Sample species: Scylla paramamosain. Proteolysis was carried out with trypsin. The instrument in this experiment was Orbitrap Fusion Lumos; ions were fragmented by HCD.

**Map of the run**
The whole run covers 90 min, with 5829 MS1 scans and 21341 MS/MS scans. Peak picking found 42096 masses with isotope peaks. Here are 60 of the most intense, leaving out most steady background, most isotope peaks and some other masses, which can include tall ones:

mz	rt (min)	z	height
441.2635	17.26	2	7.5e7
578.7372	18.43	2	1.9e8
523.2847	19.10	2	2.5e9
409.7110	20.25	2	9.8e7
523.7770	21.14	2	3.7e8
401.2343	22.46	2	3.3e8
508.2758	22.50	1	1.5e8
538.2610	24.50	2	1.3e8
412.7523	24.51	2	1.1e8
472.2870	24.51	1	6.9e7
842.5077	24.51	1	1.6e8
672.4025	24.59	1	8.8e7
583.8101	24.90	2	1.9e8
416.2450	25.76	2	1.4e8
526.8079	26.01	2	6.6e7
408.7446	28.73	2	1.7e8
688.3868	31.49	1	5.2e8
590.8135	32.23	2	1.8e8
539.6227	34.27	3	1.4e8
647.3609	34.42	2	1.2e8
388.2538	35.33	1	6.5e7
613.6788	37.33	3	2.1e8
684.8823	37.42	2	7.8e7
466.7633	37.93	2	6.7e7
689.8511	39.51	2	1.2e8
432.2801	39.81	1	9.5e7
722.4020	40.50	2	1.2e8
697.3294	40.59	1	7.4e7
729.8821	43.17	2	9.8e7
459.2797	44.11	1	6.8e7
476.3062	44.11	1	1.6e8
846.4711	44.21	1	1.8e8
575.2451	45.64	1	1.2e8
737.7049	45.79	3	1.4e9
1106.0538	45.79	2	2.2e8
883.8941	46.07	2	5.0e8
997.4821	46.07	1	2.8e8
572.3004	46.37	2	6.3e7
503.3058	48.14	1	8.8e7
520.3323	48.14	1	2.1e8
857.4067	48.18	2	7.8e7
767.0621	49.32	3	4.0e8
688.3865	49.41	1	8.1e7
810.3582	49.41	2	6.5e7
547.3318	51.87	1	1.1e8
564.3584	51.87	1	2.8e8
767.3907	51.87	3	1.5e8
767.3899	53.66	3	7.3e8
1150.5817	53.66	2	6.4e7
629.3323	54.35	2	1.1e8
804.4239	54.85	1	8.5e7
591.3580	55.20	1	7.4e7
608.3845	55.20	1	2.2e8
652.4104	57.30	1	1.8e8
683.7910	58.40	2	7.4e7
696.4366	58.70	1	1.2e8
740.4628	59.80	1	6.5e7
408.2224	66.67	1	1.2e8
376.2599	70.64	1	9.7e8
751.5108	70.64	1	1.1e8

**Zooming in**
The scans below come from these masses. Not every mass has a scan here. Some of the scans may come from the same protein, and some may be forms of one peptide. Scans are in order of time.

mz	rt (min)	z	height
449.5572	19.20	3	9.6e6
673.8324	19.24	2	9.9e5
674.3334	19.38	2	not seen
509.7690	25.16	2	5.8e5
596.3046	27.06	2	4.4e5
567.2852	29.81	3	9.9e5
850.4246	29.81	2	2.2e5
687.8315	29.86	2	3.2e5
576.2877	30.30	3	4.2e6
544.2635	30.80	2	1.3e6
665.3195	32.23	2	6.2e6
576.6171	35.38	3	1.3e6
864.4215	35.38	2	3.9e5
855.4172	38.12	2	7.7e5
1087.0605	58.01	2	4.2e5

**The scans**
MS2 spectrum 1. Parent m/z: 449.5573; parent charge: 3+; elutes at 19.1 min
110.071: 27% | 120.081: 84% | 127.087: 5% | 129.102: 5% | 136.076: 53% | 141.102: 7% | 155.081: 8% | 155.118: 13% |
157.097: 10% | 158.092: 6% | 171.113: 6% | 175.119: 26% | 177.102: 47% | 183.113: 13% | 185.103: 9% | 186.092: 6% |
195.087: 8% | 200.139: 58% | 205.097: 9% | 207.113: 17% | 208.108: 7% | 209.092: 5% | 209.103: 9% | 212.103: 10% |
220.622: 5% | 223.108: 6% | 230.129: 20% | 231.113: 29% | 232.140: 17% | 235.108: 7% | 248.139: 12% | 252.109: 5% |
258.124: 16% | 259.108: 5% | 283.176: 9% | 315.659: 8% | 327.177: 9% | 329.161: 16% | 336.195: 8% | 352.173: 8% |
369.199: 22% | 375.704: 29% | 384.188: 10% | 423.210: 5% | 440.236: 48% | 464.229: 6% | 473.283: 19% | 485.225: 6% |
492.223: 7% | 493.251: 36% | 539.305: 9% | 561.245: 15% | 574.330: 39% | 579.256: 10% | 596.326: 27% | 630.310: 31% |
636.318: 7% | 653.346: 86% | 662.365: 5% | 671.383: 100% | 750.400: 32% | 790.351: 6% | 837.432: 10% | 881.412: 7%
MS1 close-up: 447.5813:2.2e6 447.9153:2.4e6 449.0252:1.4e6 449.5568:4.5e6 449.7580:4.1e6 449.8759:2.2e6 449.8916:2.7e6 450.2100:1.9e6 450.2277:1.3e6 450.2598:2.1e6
Candidate: QFAYSPGGVAHGR (99%)
Protein: NADH dehydrogenase [ubiquinone] 1 beta subcomplex subunit 9 (O3P69_004004, A0AAW0UEG5)
Fragment assignments:
  110.07 imm(H)
  120.08 imm(F)
  127.09 int(PG-CO)
  129.10 int(GV-CO)
  136.08 imm(Y)
  155.08 int(PG)
  157.10 int(GV)
  158.09 y(1)-NH3
  171.11 int(VA)
  175.12 y(1)
  185.10 y(3)²⁺
  195.09 int(HG)
  207.11 int(AY-CO)
  209.10 int(AH)
  212.10 int(PGG)
  220.62 y(4)²⁺
  232.14 y(2)
  235.11 int(AY)
  248.14 a(2)
  258.12 b(2)-H2O
  259.11 b(2)-NH3
  327.18 y(7)²⁺
  329.16 b(3)-H2O
  352.17 y(3)-NH3
  369.20 y(3)
  375.70 y(8)²⁺
  423.21 y(4)-NH3
  440.24 y(4)
  492.22 b(4)-H2O
  539.31 y(5)
  579.26 b(5)-H2O
  596.33 y(6)
  636.32 y(7)-NH3
  653.35 y(7)
  750.40 y(8)
  790.35 b(8)-H2O
  837.43 y(9)

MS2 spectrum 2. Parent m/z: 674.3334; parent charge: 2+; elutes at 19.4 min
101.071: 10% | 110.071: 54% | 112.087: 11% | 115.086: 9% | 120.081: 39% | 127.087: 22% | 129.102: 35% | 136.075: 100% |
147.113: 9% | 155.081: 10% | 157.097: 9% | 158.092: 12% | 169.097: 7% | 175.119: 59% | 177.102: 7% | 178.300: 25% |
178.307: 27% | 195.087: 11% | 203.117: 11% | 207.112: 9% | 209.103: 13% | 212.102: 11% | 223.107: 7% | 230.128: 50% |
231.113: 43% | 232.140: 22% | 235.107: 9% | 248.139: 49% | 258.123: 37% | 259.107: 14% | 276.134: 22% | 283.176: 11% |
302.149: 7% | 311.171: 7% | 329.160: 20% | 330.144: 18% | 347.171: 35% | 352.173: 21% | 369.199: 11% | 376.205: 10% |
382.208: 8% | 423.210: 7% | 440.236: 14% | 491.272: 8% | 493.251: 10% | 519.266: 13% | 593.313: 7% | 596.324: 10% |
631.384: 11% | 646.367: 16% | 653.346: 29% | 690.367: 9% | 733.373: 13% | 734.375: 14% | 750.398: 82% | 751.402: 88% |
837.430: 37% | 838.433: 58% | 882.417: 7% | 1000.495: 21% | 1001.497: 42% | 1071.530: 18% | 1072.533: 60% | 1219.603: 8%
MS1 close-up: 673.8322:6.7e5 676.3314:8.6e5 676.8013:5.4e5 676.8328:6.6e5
Candidate: QFAYSPGGVAHGR via the M+1 peak (99%)
Protein: NADH dehydrogenase [ubiquinone] 1 beta subcomplex subunit 9 (O3P69_004004, A0AAW0UEG5)
Fragment assignments:
  101.07 a(1)
  110.07 imm(H)
  112.09 imm(R-NH3)
  120.08 imm(F)
  127.09 int(PG-CO)
  129.10 int(GV-CO)
  136.08 imm(Y)
  155.08 int(PG)
  157.10 int(GV)
  158.09 y(1)-NH3
  175.12 y(1)
  195.09 int(HG)
  207.11 int(AY-CO)
  209.10 int(AH)
  212.10 int(PGG)
  232.14 y(2)
  235.11 int(AY)
  248.14 a(2)
  258.12 b(2)-H2O
  259.11 b(2)-NH3
  276.13 b(2)
  311.17 int(PGGV)
  329.16 b(3)-H2O
  330.14 b(3)-NH3
  347.17 b(3)
  352.17 y(3)-NH3
  369.20 y(3)
  382.21 int(PGGVA)
  423.21 y(4)-NH3
  440.24 y(4)
  519.27 int(PGGVAH)
  596.32 y(6)
  653.35 y(7)
  733.37 y(8)-NH3
  734.38 y(8)-NH3+i
  750.40 y(8)
  751.40 y(8)+i
  837.43 y(9)
  838.43 y(9)+i
  1000.50 y(10)
  1001.50 y(10)+i
  1071.53 y(11)
  1072.53 y(11)+i

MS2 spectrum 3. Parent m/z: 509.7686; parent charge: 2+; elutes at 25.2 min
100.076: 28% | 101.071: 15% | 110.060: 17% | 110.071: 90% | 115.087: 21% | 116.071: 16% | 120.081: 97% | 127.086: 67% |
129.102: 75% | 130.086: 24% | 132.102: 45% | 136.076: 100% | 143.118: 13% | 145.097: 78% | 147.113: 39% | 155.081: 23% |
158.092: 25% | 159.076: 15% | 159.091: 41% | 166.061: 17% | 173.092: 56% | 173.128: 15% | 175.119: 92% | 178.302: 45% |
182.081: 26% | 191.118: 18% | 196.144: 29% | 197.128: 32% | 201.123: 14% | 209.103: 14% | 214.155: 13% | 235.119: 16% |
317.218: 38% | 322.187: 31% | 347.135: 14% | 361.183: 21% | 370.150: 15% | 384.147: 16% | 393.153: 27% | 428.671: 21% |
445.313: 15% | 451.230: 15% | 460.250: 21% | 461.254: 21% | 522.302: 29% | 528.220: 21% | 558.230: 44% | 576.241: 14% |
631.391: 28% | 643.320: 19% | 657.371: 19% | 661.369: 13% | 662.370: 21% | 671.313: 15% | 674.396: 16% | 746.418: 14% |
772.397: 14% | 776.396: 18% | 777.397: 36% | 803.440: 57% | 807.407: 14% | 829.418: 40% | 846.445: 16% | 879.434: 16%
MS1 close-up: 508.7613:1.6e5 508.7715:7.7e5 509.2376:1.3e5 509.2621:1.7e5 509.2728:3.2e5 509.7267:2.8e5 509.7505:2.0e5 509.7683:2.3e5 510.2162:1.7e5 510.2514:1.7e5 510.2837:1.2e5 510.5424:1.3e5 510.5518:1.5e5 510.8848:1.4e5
Candidate: unassigned

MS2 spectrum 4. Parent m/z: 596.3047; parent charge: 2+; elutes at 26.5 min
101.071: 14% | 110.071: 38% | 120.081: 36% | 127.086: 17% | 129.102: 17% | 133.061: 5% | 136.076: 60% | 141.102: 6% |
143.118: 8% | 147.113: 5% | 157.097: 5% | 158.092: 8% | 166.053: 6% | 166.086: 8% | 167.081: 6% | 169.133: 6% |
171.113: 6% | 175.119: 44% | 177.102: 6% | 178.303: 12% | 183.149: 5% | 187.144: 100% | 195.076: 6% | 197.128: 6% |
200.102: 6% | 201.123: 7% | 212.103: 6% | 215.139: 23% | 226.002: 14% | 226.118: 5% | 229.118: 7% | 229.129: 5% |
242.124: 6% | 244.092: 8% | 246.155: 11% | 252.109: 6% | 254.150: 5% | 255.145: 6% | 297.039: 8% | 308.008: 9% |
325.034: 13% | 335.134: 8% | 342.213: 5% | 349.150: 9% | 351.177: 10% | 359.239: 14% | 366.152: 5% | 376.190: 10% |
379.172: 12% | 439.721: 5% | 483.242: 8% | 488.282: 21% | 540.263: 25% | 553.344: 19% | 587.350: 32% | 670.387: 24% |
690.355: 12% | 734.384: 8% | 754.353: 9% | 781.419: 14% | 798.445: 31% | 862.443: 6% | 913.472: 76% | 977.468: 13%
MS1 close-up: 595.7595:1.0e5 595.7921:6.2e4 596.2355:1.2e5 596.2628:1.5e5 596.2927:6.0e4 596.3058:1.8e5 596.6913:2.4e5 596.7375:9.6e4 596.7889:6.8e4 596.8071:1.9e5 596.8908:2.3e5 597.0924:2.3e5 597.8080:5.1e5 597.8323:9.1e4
Candidate: TLDQM[Oxidation]VEIAR (99%)
Protein: Large ribosomal subunit protein uL11 (O3P69_020042, A0AAW0TJL9)
Fragment assignments:
  101.07 imm(Q)
  158.09 y(1)-NH3
  175.12 y(1)
  187.14 a(2)
  197.13 b(2)-H2O
  215.14 b(2)
  229.13 y(2)-NH3
  246.16 y(2)
  342.21 y(3)-NH3
  359.24 y(3)
  488.28 y(4)
  587.35 y(5)
  670.39 y(6)-CH4SO
  734.38 y(6)
  798.45 y(7)-CH4SO
  862.44 y(7)
  913.47 y(8)-CH4SO
  977.47 y(8)

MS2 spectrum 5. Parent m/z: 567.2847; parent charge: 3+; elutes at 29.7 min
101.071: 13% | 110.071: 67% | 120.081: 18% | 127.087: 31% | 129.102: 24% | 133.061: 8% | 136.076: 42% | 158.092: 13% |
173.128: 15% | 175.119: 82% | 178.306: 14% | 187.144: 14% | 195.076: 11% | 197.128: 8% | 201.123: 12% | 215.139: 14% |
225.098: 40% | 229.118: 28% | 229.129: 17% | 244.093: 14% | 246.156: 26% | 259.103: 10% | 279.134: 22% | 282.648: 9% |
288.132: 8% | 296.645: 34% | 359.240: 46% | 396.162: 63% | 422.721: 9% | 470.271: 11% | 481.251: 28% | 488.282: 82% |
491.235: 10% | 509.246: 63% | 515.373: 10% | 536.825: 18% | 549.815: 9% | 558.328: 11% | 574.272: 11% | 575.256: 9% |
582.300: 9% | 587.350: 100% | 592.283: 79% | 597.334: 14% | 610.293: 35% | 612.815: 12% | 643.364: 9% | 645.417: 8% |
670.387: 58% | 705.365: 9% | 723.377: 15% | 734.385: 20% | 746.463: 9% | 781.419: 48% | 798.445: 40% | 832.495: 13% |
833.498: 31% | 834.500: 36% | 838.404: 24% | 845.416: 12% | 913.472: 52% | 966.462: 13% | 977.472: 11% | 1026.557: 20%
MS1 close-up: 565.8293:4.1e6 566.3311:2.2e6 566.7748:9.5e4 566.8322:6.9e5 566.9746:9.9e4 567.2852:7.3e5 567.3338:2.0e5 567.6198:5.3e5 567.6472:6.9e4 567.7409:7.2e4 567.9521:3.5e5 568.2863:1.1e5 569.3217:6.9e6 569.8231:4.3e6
Relative to scan 4, this peptide measures about 508.24 Da heavier. The peaks in common include that scan's y(1), y(2), y(3), y(4), y(5), y(6) and y(8). Shifted by that mass: that scan's b(2) to 723.38 (b(7) here).
Candidate: HSGNLTLDQM[Oxidation]VEIAR (99%)
Protein: a variant or close relative of Large ribosomal subunit protein uL11 (O3P69_020042, A0AAW0TJL9)
Fragment assignments:
  101.07 imm(Q)
  110.07 imm(H)
  158.09 y(1)-NH3
  175.12 y(1)
  187.14 int(LT-CO)
  197.13 int(LT-H2O)
  201.12 int(LD-CO)
  215.14 int(LT)
  225.10 b(2)
  229.12 int(LD)
  229.13 y(2)-NH3
  244.09 int(DQ)
  246.16 y(2)
  259.10 int(SGN)
  296.65 b(6)-H2O²⁺
  359.24 y(3)
  396.16 b(4)
  422.72 y(7)-H2O²⁺
  470.27 y(4)-H2O
  481.25 a(5)
  488.28 y(4)
  491.24 b(5)-H2O
  509.25 b(5)
  582.30 a(6)
  587.35 y(5)
  592.28 b(6)-H2O
  610.29 b(6)
  670.39 y(6)-CH4SO
  705.37 b(7)-H2O
  723.38 b(7)
  734.39 y(6)
  798.45 y(7)-CH4SO
  838.40 b(8)
  845.42 y(7)-NH3
  913.47 y(8)-CH4SO
  966.46 b(9)
  977.47 y(8)
  1026.56 y(9)-CH4SO

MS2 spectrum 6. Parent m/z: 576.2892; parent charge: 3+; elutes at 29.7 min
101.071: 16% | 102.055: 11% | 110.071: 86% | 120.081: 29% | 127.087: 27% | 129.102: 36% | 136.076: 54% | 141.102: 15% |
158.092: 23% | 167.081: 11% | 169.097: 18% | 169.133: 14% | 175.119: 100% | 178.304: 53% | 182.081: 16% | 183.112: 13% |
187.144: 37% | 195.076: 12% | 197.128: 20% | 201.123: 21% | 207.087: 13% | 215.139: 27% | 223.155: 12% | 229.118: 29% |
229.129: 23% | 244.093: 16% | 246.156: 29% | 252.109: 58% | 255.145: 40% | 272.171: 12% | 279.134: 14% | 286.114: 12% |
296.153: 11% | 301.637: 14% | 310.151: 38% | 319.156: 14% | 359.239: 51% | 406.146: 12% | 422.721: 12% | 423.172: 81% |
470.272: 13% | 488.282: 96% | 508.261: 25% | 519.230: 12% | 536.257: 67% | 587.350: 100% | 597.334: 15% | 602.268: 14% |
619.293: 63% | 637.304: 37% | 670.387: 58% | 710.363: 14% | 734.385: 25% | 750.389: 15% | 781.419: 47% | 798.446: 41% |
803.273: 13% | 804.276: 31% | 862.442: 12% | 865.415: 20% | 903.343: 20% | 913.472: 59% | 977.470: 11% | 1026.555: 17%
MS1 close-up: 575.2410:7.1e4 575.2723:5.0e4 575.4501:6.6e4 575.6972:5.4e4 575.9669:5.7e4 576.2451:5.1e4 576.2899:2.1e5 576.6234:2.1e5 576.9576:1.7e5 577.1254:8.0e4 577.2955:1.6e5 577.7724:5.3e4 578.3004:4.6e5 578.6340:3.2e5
Against scan 4, this peptide measures about 535.25 Da heavier. The peaks in common include scan 4's y(1), y(2), y(3), y(4), y(5), y(6), y(7) and y(8). Moved by the same mass: scan 4's b(2) to 750.39 (b(7) here).
Candidate: HNGNLTLDQM[Oxidation]VEIAR (99%)
Protein: Large ribosomal subunit protein uL11 (O3P69_020042, A0AAW0TJL9)
Fragment assignments:
  101.07 imm(Q)
  102.06 imm(E)
  110.07 imm(H)
  158.09 y(1)-NH3
  175.12 y(1)
  187.14 int(LT-CO)
  197.13 int(LT-H2O)
  201.12 int(LD-CO)
  215.14 int(LT)
  229.12 int(LD)
  229.13 y(2)-NH3
  244.09 int(DQ)
  246.16 y(2)
  252.11 b(2)
  286.11 int(NGN)
  310.15 b(6)-H2O²⁺
  319.16 b(6)²⁺
  359.24 y(3)
  406.15 b(4)-NH3
  422.72 y(7)-H2O²⁺
  423.17 b(4)
  470.27 y(4)-H2O
  488.28 y(4)
  508.26 a(5)
  519.23 b(5)-NH3
  536.26 b(5)
  587.35 y(5)
  619.29 b(6)-H2O
  637.30 b(6)
  670.39 y(6)-CH4SO
  734.39 y(6)
  750.39 b(7)
  798.45 y(7)-CH4SO
  862.44 y(7)
  865.42 b(8)
  913.47 y(8)-CH4SO
  977.47 y(8)
  1026.56 y(9)-CH4SO

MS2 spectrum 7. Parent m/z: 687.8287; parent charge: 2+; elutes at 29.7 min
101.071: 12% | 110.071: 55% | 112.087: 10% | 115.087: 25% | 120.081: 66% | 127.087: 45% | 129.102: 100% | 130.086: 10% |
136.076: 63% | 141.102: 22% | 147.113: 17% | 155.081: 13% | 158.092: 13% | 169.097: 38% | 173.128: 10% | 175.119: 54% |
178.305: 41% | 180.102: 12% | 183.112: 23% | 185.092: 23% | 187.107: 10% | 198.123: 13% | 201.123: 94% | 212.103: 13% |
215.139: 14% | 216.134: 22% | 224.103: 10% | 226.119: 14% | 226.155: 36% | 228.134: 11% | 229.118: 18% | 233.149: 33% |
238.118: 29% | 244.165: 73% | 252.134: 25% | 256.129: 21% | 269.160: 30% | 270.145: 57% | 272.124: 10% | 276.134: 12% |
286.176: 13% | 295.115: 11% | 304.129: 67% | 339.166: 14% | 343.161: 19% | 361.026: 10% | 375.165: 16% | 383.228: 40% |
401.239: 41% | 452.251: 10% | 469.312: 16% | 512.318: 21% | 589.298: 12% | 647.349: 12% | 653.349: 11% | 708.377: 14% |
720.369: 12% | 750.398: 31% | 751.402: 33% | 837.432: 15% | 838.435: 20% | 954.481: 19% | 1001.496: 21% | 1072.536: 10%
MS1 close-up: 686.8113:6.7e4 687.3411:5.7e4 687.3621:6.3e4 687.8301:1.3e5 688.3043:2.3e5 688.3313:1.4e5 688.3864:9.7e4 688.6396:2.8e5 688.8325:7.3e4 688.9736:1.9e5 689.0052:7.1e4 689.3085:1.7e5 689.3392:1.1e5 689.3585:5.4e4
Compared with scan 1, the neutral mass is about 27.99 Da heavier. Recurring here: scan 1's y(1), y(7), y(8) and y(9).
Candidate: [Formyl]-QFAYSPGGVAHGR (75%)
Protein: NADH dehydrogenase [ubiquinone] 1 beta subcomplex subunit 9 (O3P69_004004, A0AAW0UEG5), if the peptide is right
Fragment assignments:
  101.07 imm(Q)
  110.07 imm(H)
  112.09 imm(R-NH3)
  120.08 imm(F)
  136.08 imm(Y)
  158.09 y(1)-NH3
  175.12 y(1)
  212.10 int(PGG)
  228.13 int(GVA)
  276.13 a(2)
  304.13 b(2)
  375.17 b(3)
  653.35 y(7)
  750.40 y(8)
  837.43 y(9)

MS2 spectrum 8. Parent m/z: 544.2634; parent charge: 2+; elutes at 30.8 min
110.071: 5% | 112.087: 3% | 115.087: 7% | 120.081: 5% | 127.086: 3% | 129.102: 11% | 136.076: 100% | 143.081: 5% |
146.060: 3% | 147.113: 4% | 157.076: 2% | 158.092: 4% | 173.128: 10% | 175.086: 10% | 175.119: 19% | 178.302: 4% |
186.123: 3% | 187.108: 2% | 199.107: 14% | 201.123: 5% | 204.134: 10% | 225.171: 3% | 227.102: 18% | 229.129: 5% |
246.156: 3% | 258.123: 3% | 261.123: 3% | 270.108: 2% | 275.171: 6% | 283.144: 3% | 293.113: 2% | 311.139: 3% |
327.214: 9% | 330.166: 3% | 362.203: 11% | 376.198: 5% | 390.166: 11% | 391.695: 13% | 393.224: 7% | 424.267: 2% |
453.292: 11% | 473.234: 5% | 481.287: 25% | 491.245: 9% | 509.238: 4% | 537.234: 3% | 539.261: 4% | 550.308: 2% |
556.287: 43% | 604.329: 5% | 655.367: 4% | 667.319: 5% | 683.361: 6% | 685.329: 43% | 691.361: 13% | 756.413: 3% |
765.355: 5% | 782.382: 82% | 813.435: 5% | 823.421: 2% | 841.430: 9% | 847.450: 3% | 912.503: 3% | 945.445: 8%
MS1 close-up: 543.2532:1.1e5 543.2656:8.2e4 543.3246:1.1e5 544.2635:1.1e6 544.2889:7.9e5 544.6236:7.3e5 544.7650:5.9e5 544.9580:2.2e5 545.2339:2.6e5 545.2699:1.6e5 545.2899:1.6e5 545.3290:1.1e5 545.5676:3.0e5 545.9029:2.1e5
Candidate: AAYPEYFAR (99%)
Protein: NADH dehydrogenase [ubiquinone] 1 beta subcomplex subunit 9 (O3P69_004004, A0AAW0UEG5)
Fragment assignments:
  112.09 imm(R-NH3)
  115.09 a(2)
  120.08 imm(F)
  136.08 imm(Y)
  143.08 b(2)
  158.09 y(1)-NH3
  175.12 y(1)
  199.11 int(PE-CO)
  227.10 int(PE)
  229.13 y(2)-NH3
  246.16 y(2)
  261.12 int(YP)
  283.14 int(YF-CO)
  293.11 int(EY)
  311.14 int(YF)
  376.20 y(3)-NH3
  390.17 int(YPE)
  391.70 y(6)²⁺
  393.22 y(3)
  537.23 int(PEYF)
  539.26 y(4)-NH3
  556.29 y(4)
  667.32 y(5)-H2O
  685.33 y(5)
  765.36 y(6)-NH3
  782.38 y(6)
  945.45 y(7)

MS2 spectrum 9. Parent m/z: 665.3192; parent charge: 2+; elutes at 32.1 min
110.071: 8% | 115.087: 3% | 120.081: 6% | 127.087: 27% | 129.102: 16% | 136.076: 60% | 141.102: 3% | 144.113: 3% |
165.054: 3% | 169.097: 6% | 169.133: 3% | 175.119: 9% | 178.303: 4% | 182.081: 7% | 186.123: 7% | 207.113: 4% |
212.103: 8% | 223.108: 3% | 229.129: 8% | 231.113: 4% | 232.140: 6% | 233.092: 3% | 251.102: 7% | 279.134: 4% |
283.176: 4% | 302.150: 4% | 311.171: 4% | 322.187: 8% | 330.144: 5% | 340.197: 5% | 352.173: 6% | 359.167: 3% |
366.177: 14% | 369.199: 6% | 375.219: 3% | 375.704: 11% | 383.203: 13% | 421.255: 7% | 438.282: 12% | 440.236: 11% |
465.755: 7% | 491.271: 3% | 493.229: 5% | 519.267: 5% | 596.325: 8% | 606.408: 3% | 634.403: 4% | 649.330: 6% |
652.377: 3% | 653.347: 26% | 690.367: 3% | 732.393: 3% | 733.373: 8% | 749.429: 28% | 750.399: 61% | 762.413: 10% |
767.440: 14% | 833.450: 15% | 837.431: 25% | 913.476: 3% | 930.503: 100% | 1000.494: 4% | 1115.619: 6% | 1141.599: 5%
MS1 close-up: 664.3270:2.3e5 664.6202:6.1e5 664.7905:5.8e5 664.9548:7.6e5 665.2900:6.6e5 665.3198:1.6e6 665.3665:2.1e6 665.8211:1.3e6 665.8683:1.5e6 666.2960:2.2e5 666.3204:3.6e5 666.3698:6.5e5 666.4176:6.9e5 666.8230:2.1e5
Relative to scan 1, this peptide measures about 17.03 Da lighter. Shared peaks include that scan's y(2), y(3), y(4), y(6), y(7), y(8), y(8)²⁺ and y(9).
Candidate: [Gln->pyro-Glu]-QFAYSPGGVAHGR (99%)
Protein: NADH dehydrogenase [ubiquinone] 1 beta subcomplex subunit 9 (O3P69_004004, A0AAW0UEG5)
Fragment assignments:
  110.07 imm(H)
  120.08 imm(F)
  136.08 imm(Y)
  175.12 y(1)
  212.10 int(PGG)
  231.11 a(2)
  232.14 y(2)
  302.15 a(3)
  311.17 int(PGGV)
  330.14 b(3)
  352.17 y(3)-NH3
  369.20 y(3)
  375.70 y(8)²⁺
  440.24 y(4)
  519.27 int(PGGVAH)
  596.33 y(6)
  653.35 y(7)
  733.37 y(8)-NH3
  750.40 y(8)
  837.43 y(9)
  1000.49 y(10)

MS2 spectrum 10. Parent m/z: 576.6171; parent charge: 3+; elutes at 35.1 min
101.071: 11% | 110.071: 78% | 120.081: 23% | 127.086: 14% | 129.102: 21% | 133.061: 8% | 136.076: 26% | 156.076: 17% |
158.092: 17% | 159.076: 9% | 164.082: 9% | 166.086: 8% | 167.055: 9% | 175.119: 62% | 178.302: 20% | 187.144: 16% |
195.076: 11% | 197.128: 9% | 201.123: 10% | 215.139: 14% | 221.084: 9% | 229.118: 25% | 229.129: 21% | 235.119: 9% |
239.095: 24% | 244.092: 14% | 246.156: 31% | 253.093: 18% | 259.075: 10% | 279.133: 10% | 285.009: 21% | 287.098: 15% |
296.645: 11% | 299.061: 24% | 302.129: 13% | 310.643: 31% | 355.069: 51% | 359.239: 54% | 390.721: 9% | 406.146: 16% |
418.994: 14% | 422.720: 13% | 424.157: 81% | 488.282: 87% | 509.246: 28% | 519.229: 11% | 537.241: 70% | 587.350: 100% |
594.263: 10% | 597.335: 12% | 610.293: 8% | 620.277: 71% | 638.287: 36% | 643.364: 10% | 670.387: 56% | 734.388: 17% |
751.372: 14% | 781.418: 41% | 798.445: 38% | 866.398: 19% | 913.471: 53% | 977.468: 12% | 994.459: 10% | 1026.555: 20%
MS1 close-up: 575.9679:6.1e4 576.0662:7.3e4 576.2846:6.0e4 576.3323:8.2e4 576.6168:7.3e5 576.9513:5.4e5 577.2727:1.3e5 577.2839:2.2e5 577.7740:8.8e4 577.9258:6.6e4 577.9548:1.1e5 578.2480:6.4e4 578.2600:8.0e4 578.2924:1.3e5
Compared with scan 5, this peptide measures about 28.00 Da heavier. Shared peaks include scan 5's y(1), y(2), y(3), y(4), y(5), y(6) and y(8). Moved by the same mass: that scan's b(2) to 253.09, b(4) to 424.16, b(5) to 537.24, b(6) to 638.29, b(7) to 751.37.
Candidate: [Formyl]-HSGNLTLDQM[Oxidation]VEIAR (90%)
Protein: a variant or close relative of Large ribosomal subunit protein uL11 (O3P69_020042, A0AAW0TJL9)
Fragment assignments:
  101.07 imm(Q)
  110.07 imm(H)
  158.09 y(1)-NH3
  175.12 y(1)
  187.14 int(LT-CO)
  197.13 int(LT-H2O)
  201.12 int(LD-CO)
  215.14 int(LT)
  229.12 int(LD)
  229.13 y(2)-NH3
  244.09 int(DQ)
  246.16 y(2)
  253.09 b(2)
  310.64 b(6)-H2O²⁺
  359.24 y(3)
  406.15 b(4)-H2O
  422.72 y(7)-H2O²⁺
  424.16 b(4)
  488.28 y(4)
  509.25 a(5)
  519.23 b(5)-H2O
  537.24 b(5)
  587.35 y(5)
  610.29 a(6)
  620.28 b(6)-H2O
  638.29 b(6)
  670.39 y(6)-CH4SO
  734.39 y(6)
  751.37 b(7)
  798.45 y(7)-CH4SO
  866.40 b(8)
  913.47 y(8)-CH4SO
  977.47 y(8)
  994.46 b(9)
  1026.56 y(9)-CH4SO

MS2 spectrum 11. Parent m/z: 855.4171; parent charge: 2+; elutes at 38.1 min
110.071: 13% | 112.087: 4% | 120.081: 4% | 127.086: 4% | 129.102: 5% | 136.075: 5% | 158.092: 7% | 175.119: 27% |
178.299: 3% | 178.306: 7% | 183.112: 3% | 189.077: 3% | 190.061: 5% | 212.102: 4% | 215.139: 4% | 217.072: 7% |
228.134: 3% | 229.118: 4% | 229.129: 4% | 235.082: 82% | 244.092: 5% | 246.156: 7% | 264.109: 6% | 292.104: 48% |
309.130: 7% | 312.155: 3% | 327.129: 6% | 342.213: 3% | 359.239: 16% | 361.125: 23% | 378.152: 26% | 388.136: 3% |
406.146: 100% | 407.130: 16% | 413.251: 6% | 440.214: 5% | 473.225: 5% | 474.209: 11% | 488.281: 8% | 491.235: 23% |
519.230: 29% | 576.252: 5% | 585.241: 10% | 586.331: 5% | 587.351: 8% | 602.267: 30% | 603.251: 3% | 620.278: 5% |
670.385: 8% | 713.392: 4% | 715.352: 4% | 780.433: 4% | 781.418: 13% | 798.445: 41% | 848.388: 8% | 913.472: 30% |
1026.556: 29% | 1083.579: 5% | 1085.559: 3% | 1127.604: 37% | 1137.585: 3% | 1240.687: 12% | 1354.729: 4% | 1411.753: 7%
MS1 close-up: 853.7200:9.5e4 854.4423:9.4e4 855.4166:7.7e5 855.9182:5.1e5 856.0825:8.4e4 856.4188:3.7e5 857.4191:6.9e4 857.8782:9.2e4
Against scan 6, the neutral mass is about 17.03 Da lighter. Recurring here: that scan's y(1), y(2), y(3), y(4) and y(5). Moved by the same mass: that scan's b(2) to 235.08, b(4) to 406.15, b(5) to 519.23, b(6) to 620.28, b(8) to 848.39.
Candidate: HN[Ammonia-loss]GNLTLDQM[Oxidation]VEIAR (70%)
Protein: Large ribosomal subunit protein uL11 (O3P69_020042, A0AAW0TJL9), if the peptide is right
Fragment assignments:
  110.07 imm(H)
  112.09 imm(R-NH3)
  158.09 y(1)-NH3
  175.12 y(1)
  215.14 int(LT)
  217.07 b(2)-H2O
  228.13 int(NL)
  229.12 int(LD)
  229.13 y(2)-NH3
  235.08 b(2)
  244.09 int(DQ)
  246.16 y(2)
  264.11 a(3)
  292.10 b(3)
  342.21 y(3)-NH3
  359.24 y(3)
  378.15 a(4)
  388.14 b(4)-H2O
  406.15 b(4)
  488.28 y(4)
  491.24 a(5)
  519.23 b(5)
  587.35 y(5)
  602.27 b(6)-H2O
  603.25 b(6)-NH3
  620.28 b(6)
  670.39 y(6)-CH4SO
  715.35 b(7)-H2O
  798.45 y(7)-CH4SO
  848.39 b(8)
  913.47 y(8)-CH4SO
  1026.56 y(9)-CH4SO
  1127.60 y(10)-CH4SO
  1240.69 y(11)-CH4SO
  1354.73 y(12)-CH4SO
  1411.75 y(13)-CH4SO

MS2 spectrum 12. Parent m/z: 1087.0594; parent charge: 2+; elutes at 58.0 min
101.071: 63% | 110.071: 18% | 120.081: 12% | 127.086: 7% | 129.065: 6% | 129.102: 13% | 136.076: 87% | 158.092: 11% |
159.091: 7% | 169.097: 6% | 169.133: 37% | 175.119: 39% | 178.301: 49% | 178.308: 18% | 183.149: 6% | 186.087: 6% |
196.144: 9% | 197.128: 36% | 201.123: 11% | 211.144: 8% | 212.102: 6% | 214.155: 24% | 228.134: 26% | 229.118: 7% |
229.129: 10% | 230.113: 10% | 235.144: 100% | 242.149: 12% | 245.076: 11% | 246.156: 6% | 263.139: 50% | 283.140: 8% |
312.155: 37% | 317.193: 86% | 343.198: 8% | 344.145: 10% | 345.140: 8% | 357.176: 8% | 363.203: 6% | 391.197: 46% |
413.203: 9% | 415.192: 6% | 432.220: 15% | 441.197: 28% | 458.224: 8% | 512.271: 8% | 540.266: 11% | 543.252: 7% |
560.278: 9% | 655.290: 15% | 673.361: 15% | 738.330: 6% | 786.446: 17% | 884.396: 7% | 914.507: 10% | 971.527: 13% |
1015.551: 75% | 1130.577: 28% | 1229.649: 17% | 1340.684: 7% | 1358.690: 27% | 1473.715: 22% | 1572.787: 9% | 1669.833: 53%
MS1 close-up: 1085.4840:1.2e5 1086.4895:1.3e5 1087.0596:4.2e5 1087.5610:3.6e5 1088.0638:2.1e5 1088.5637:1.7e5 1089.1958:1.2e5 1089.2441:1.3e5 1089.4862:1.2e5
Candidate: YVQLPVDEVDTQLLQDAAR (99%)
Protein: U6 snRNA-associated Sm-like protein LSm2 (O3P69_011590, A0AAW0T8F3)
Fragment assignments:
  101.07 imm(Q)
  136.08 imm(Y)
  158.09 y(1)-NH3
  169.13 int(PV-CO)
  175.12 y(1)
  183.15 int(LP-CO)
  197.13 int(PV)
  201.12 int(EV-CO)
  211.14 int(LP)
  212.10 int(TQ-H2O)
  214.16 int(QL-CO)
  228.13 int(VQ)
  229.12 int(EV)
  229.13 y(2)-NH3
  230.11 int(TQ)
  235.14 a(2)
  242.15 int(QL)
  245.08 int(DE)
  246.16 y(2)
  263.14 b(2)
  312.16 int(PVD)
  317.19 y(3)
  343.20 int(TQL)
  344.15 int(VDE)
  345.14 int(DTQ)
  357.18 int(LQD)
  363.20 a(3)
  391.20 b(3)
  415.19 y(4)-NH3
  432.22 y(4)
  441.20 int(PVDE)
  458.22 int(DTQL)
  540.27 int(PVDEV)
  543.25 y(5)-NH3
  560.28 y(5)
  655.29 int(PVDEVD)
  673.36 y(6)
  786.45 y(7)
  914.51 y(8)
  1015.55 y(9)
  1130.58 y(10)
  1229.65 y(11)
  1340.68 y(12)-H2O
  1358.69 y(12)
  1473.72 y(13)
  1572.79 y(14)
  1669.83 y(15)

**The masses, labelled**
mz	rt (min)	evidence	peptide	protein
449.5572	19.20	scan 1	QFAYSPGGVAHGR	NADH dehydrogenase [ubiquinone] 1 beta subcomplex subunit 9 (A0AAW0UEG5)
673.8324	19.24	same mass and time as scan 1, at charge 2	QFAYSPGGVAHGR	NADH dehydrogenase [ubiquinone] 1 beta subcomplex subunit 9 (A0AAW0UEG5)
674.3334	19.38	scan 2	QFAYSPGGVAHGR via the M+1 peak	NADH dehydrogenase [ubiquinone] 1 beta subcomplex subunit 9 (A0AAW0UEG5)
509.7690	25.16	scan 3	no label	-
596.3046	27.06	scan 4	TLDQM[Oxidation]VEIAR	Large ribosomal subunit protein uL11 (A0AAW0TJL9)
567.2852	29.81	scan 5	HSGNLTLDQM[Oxidation]VEIAR	a variant or close relative of Large ribosomal subunit protein uL11 (A0AAW0TJL9)
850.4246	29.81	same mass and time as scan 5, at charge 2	HSGNLTLDQM[Oxidation]VEIAR	a variant or close relative of Large ribosomal subunit protein uL11 (A0AAW0TJL9)
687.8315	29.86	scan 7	[Formyl]-QFAYSPGGVAHGR (uncertain)	NADH dehydrogenase [ubiquinone] 1 beta subcomplex subunit 9 (A0AAW0UEG5), if the peptide is right
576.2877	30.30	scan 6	HNGNLTLDQM[Oxidation]VEIAR	Large ribosomal subunit protein uL11 (A0AAW0TJL9)
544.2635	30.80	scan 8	AAYPEYFAR	NADH dehydrogenase [ubiquinone] 1 beta subcomplex subunit 9 (A0AAW0UEG5)
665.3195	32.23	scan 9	[Gln->pyro-Glu]-QFAYSPGGVAHGR	NADH dehydrogenase [ubiquinone] 1 beta subcomplex subunit 9 (A0AAW0UEG5)
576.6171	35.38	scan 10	[Formyl]-HSGNLTLDQM[Oxidation]VEIAR	a variant or close relative of Large ribosomal subunit protein uL11 (A0AAW0TJL9)
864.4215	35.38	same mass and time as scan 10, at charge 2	[Formyl]-HSGNLTLDQM[Oxidation]VEIAR	a variant or close relative of Large ribosomal subunit protein uL11 (A0AAW0TJL9)
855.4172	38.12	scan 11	HN[Ammonia-loss]GNLTLDQM[Oxidation]VEIAR (uncertain)	Large ribosomal subunit protein uL11 (A0AAW0TJL9), if the peptide is right
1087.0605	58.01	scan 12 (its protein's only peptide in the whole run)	YVQLPVDEVDTQLLQDAAR	U6 snRNA-associated Sm-like protein LSm2 (A0AAW0T8F3) (rests on one peptide)

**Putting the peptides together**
- Scans 1, 2, 8 and 9: 2 peptides of NADH dehydrogenase [ubiquinone] 1 beta subcomplex subunit 9 (O3P69_004004, A0AAW0UEG5). These scans cover residues 80-92 and 110-118 of its 142 residues. Scan 7 may belong here too.
- Scans 4, 5, 6 and 10: 3 peptides of Large ribosomal subunit protein uL11 (O3P69_020042, A0AAW0TJL9) or of its close relatives. Scan 11 may belong here too.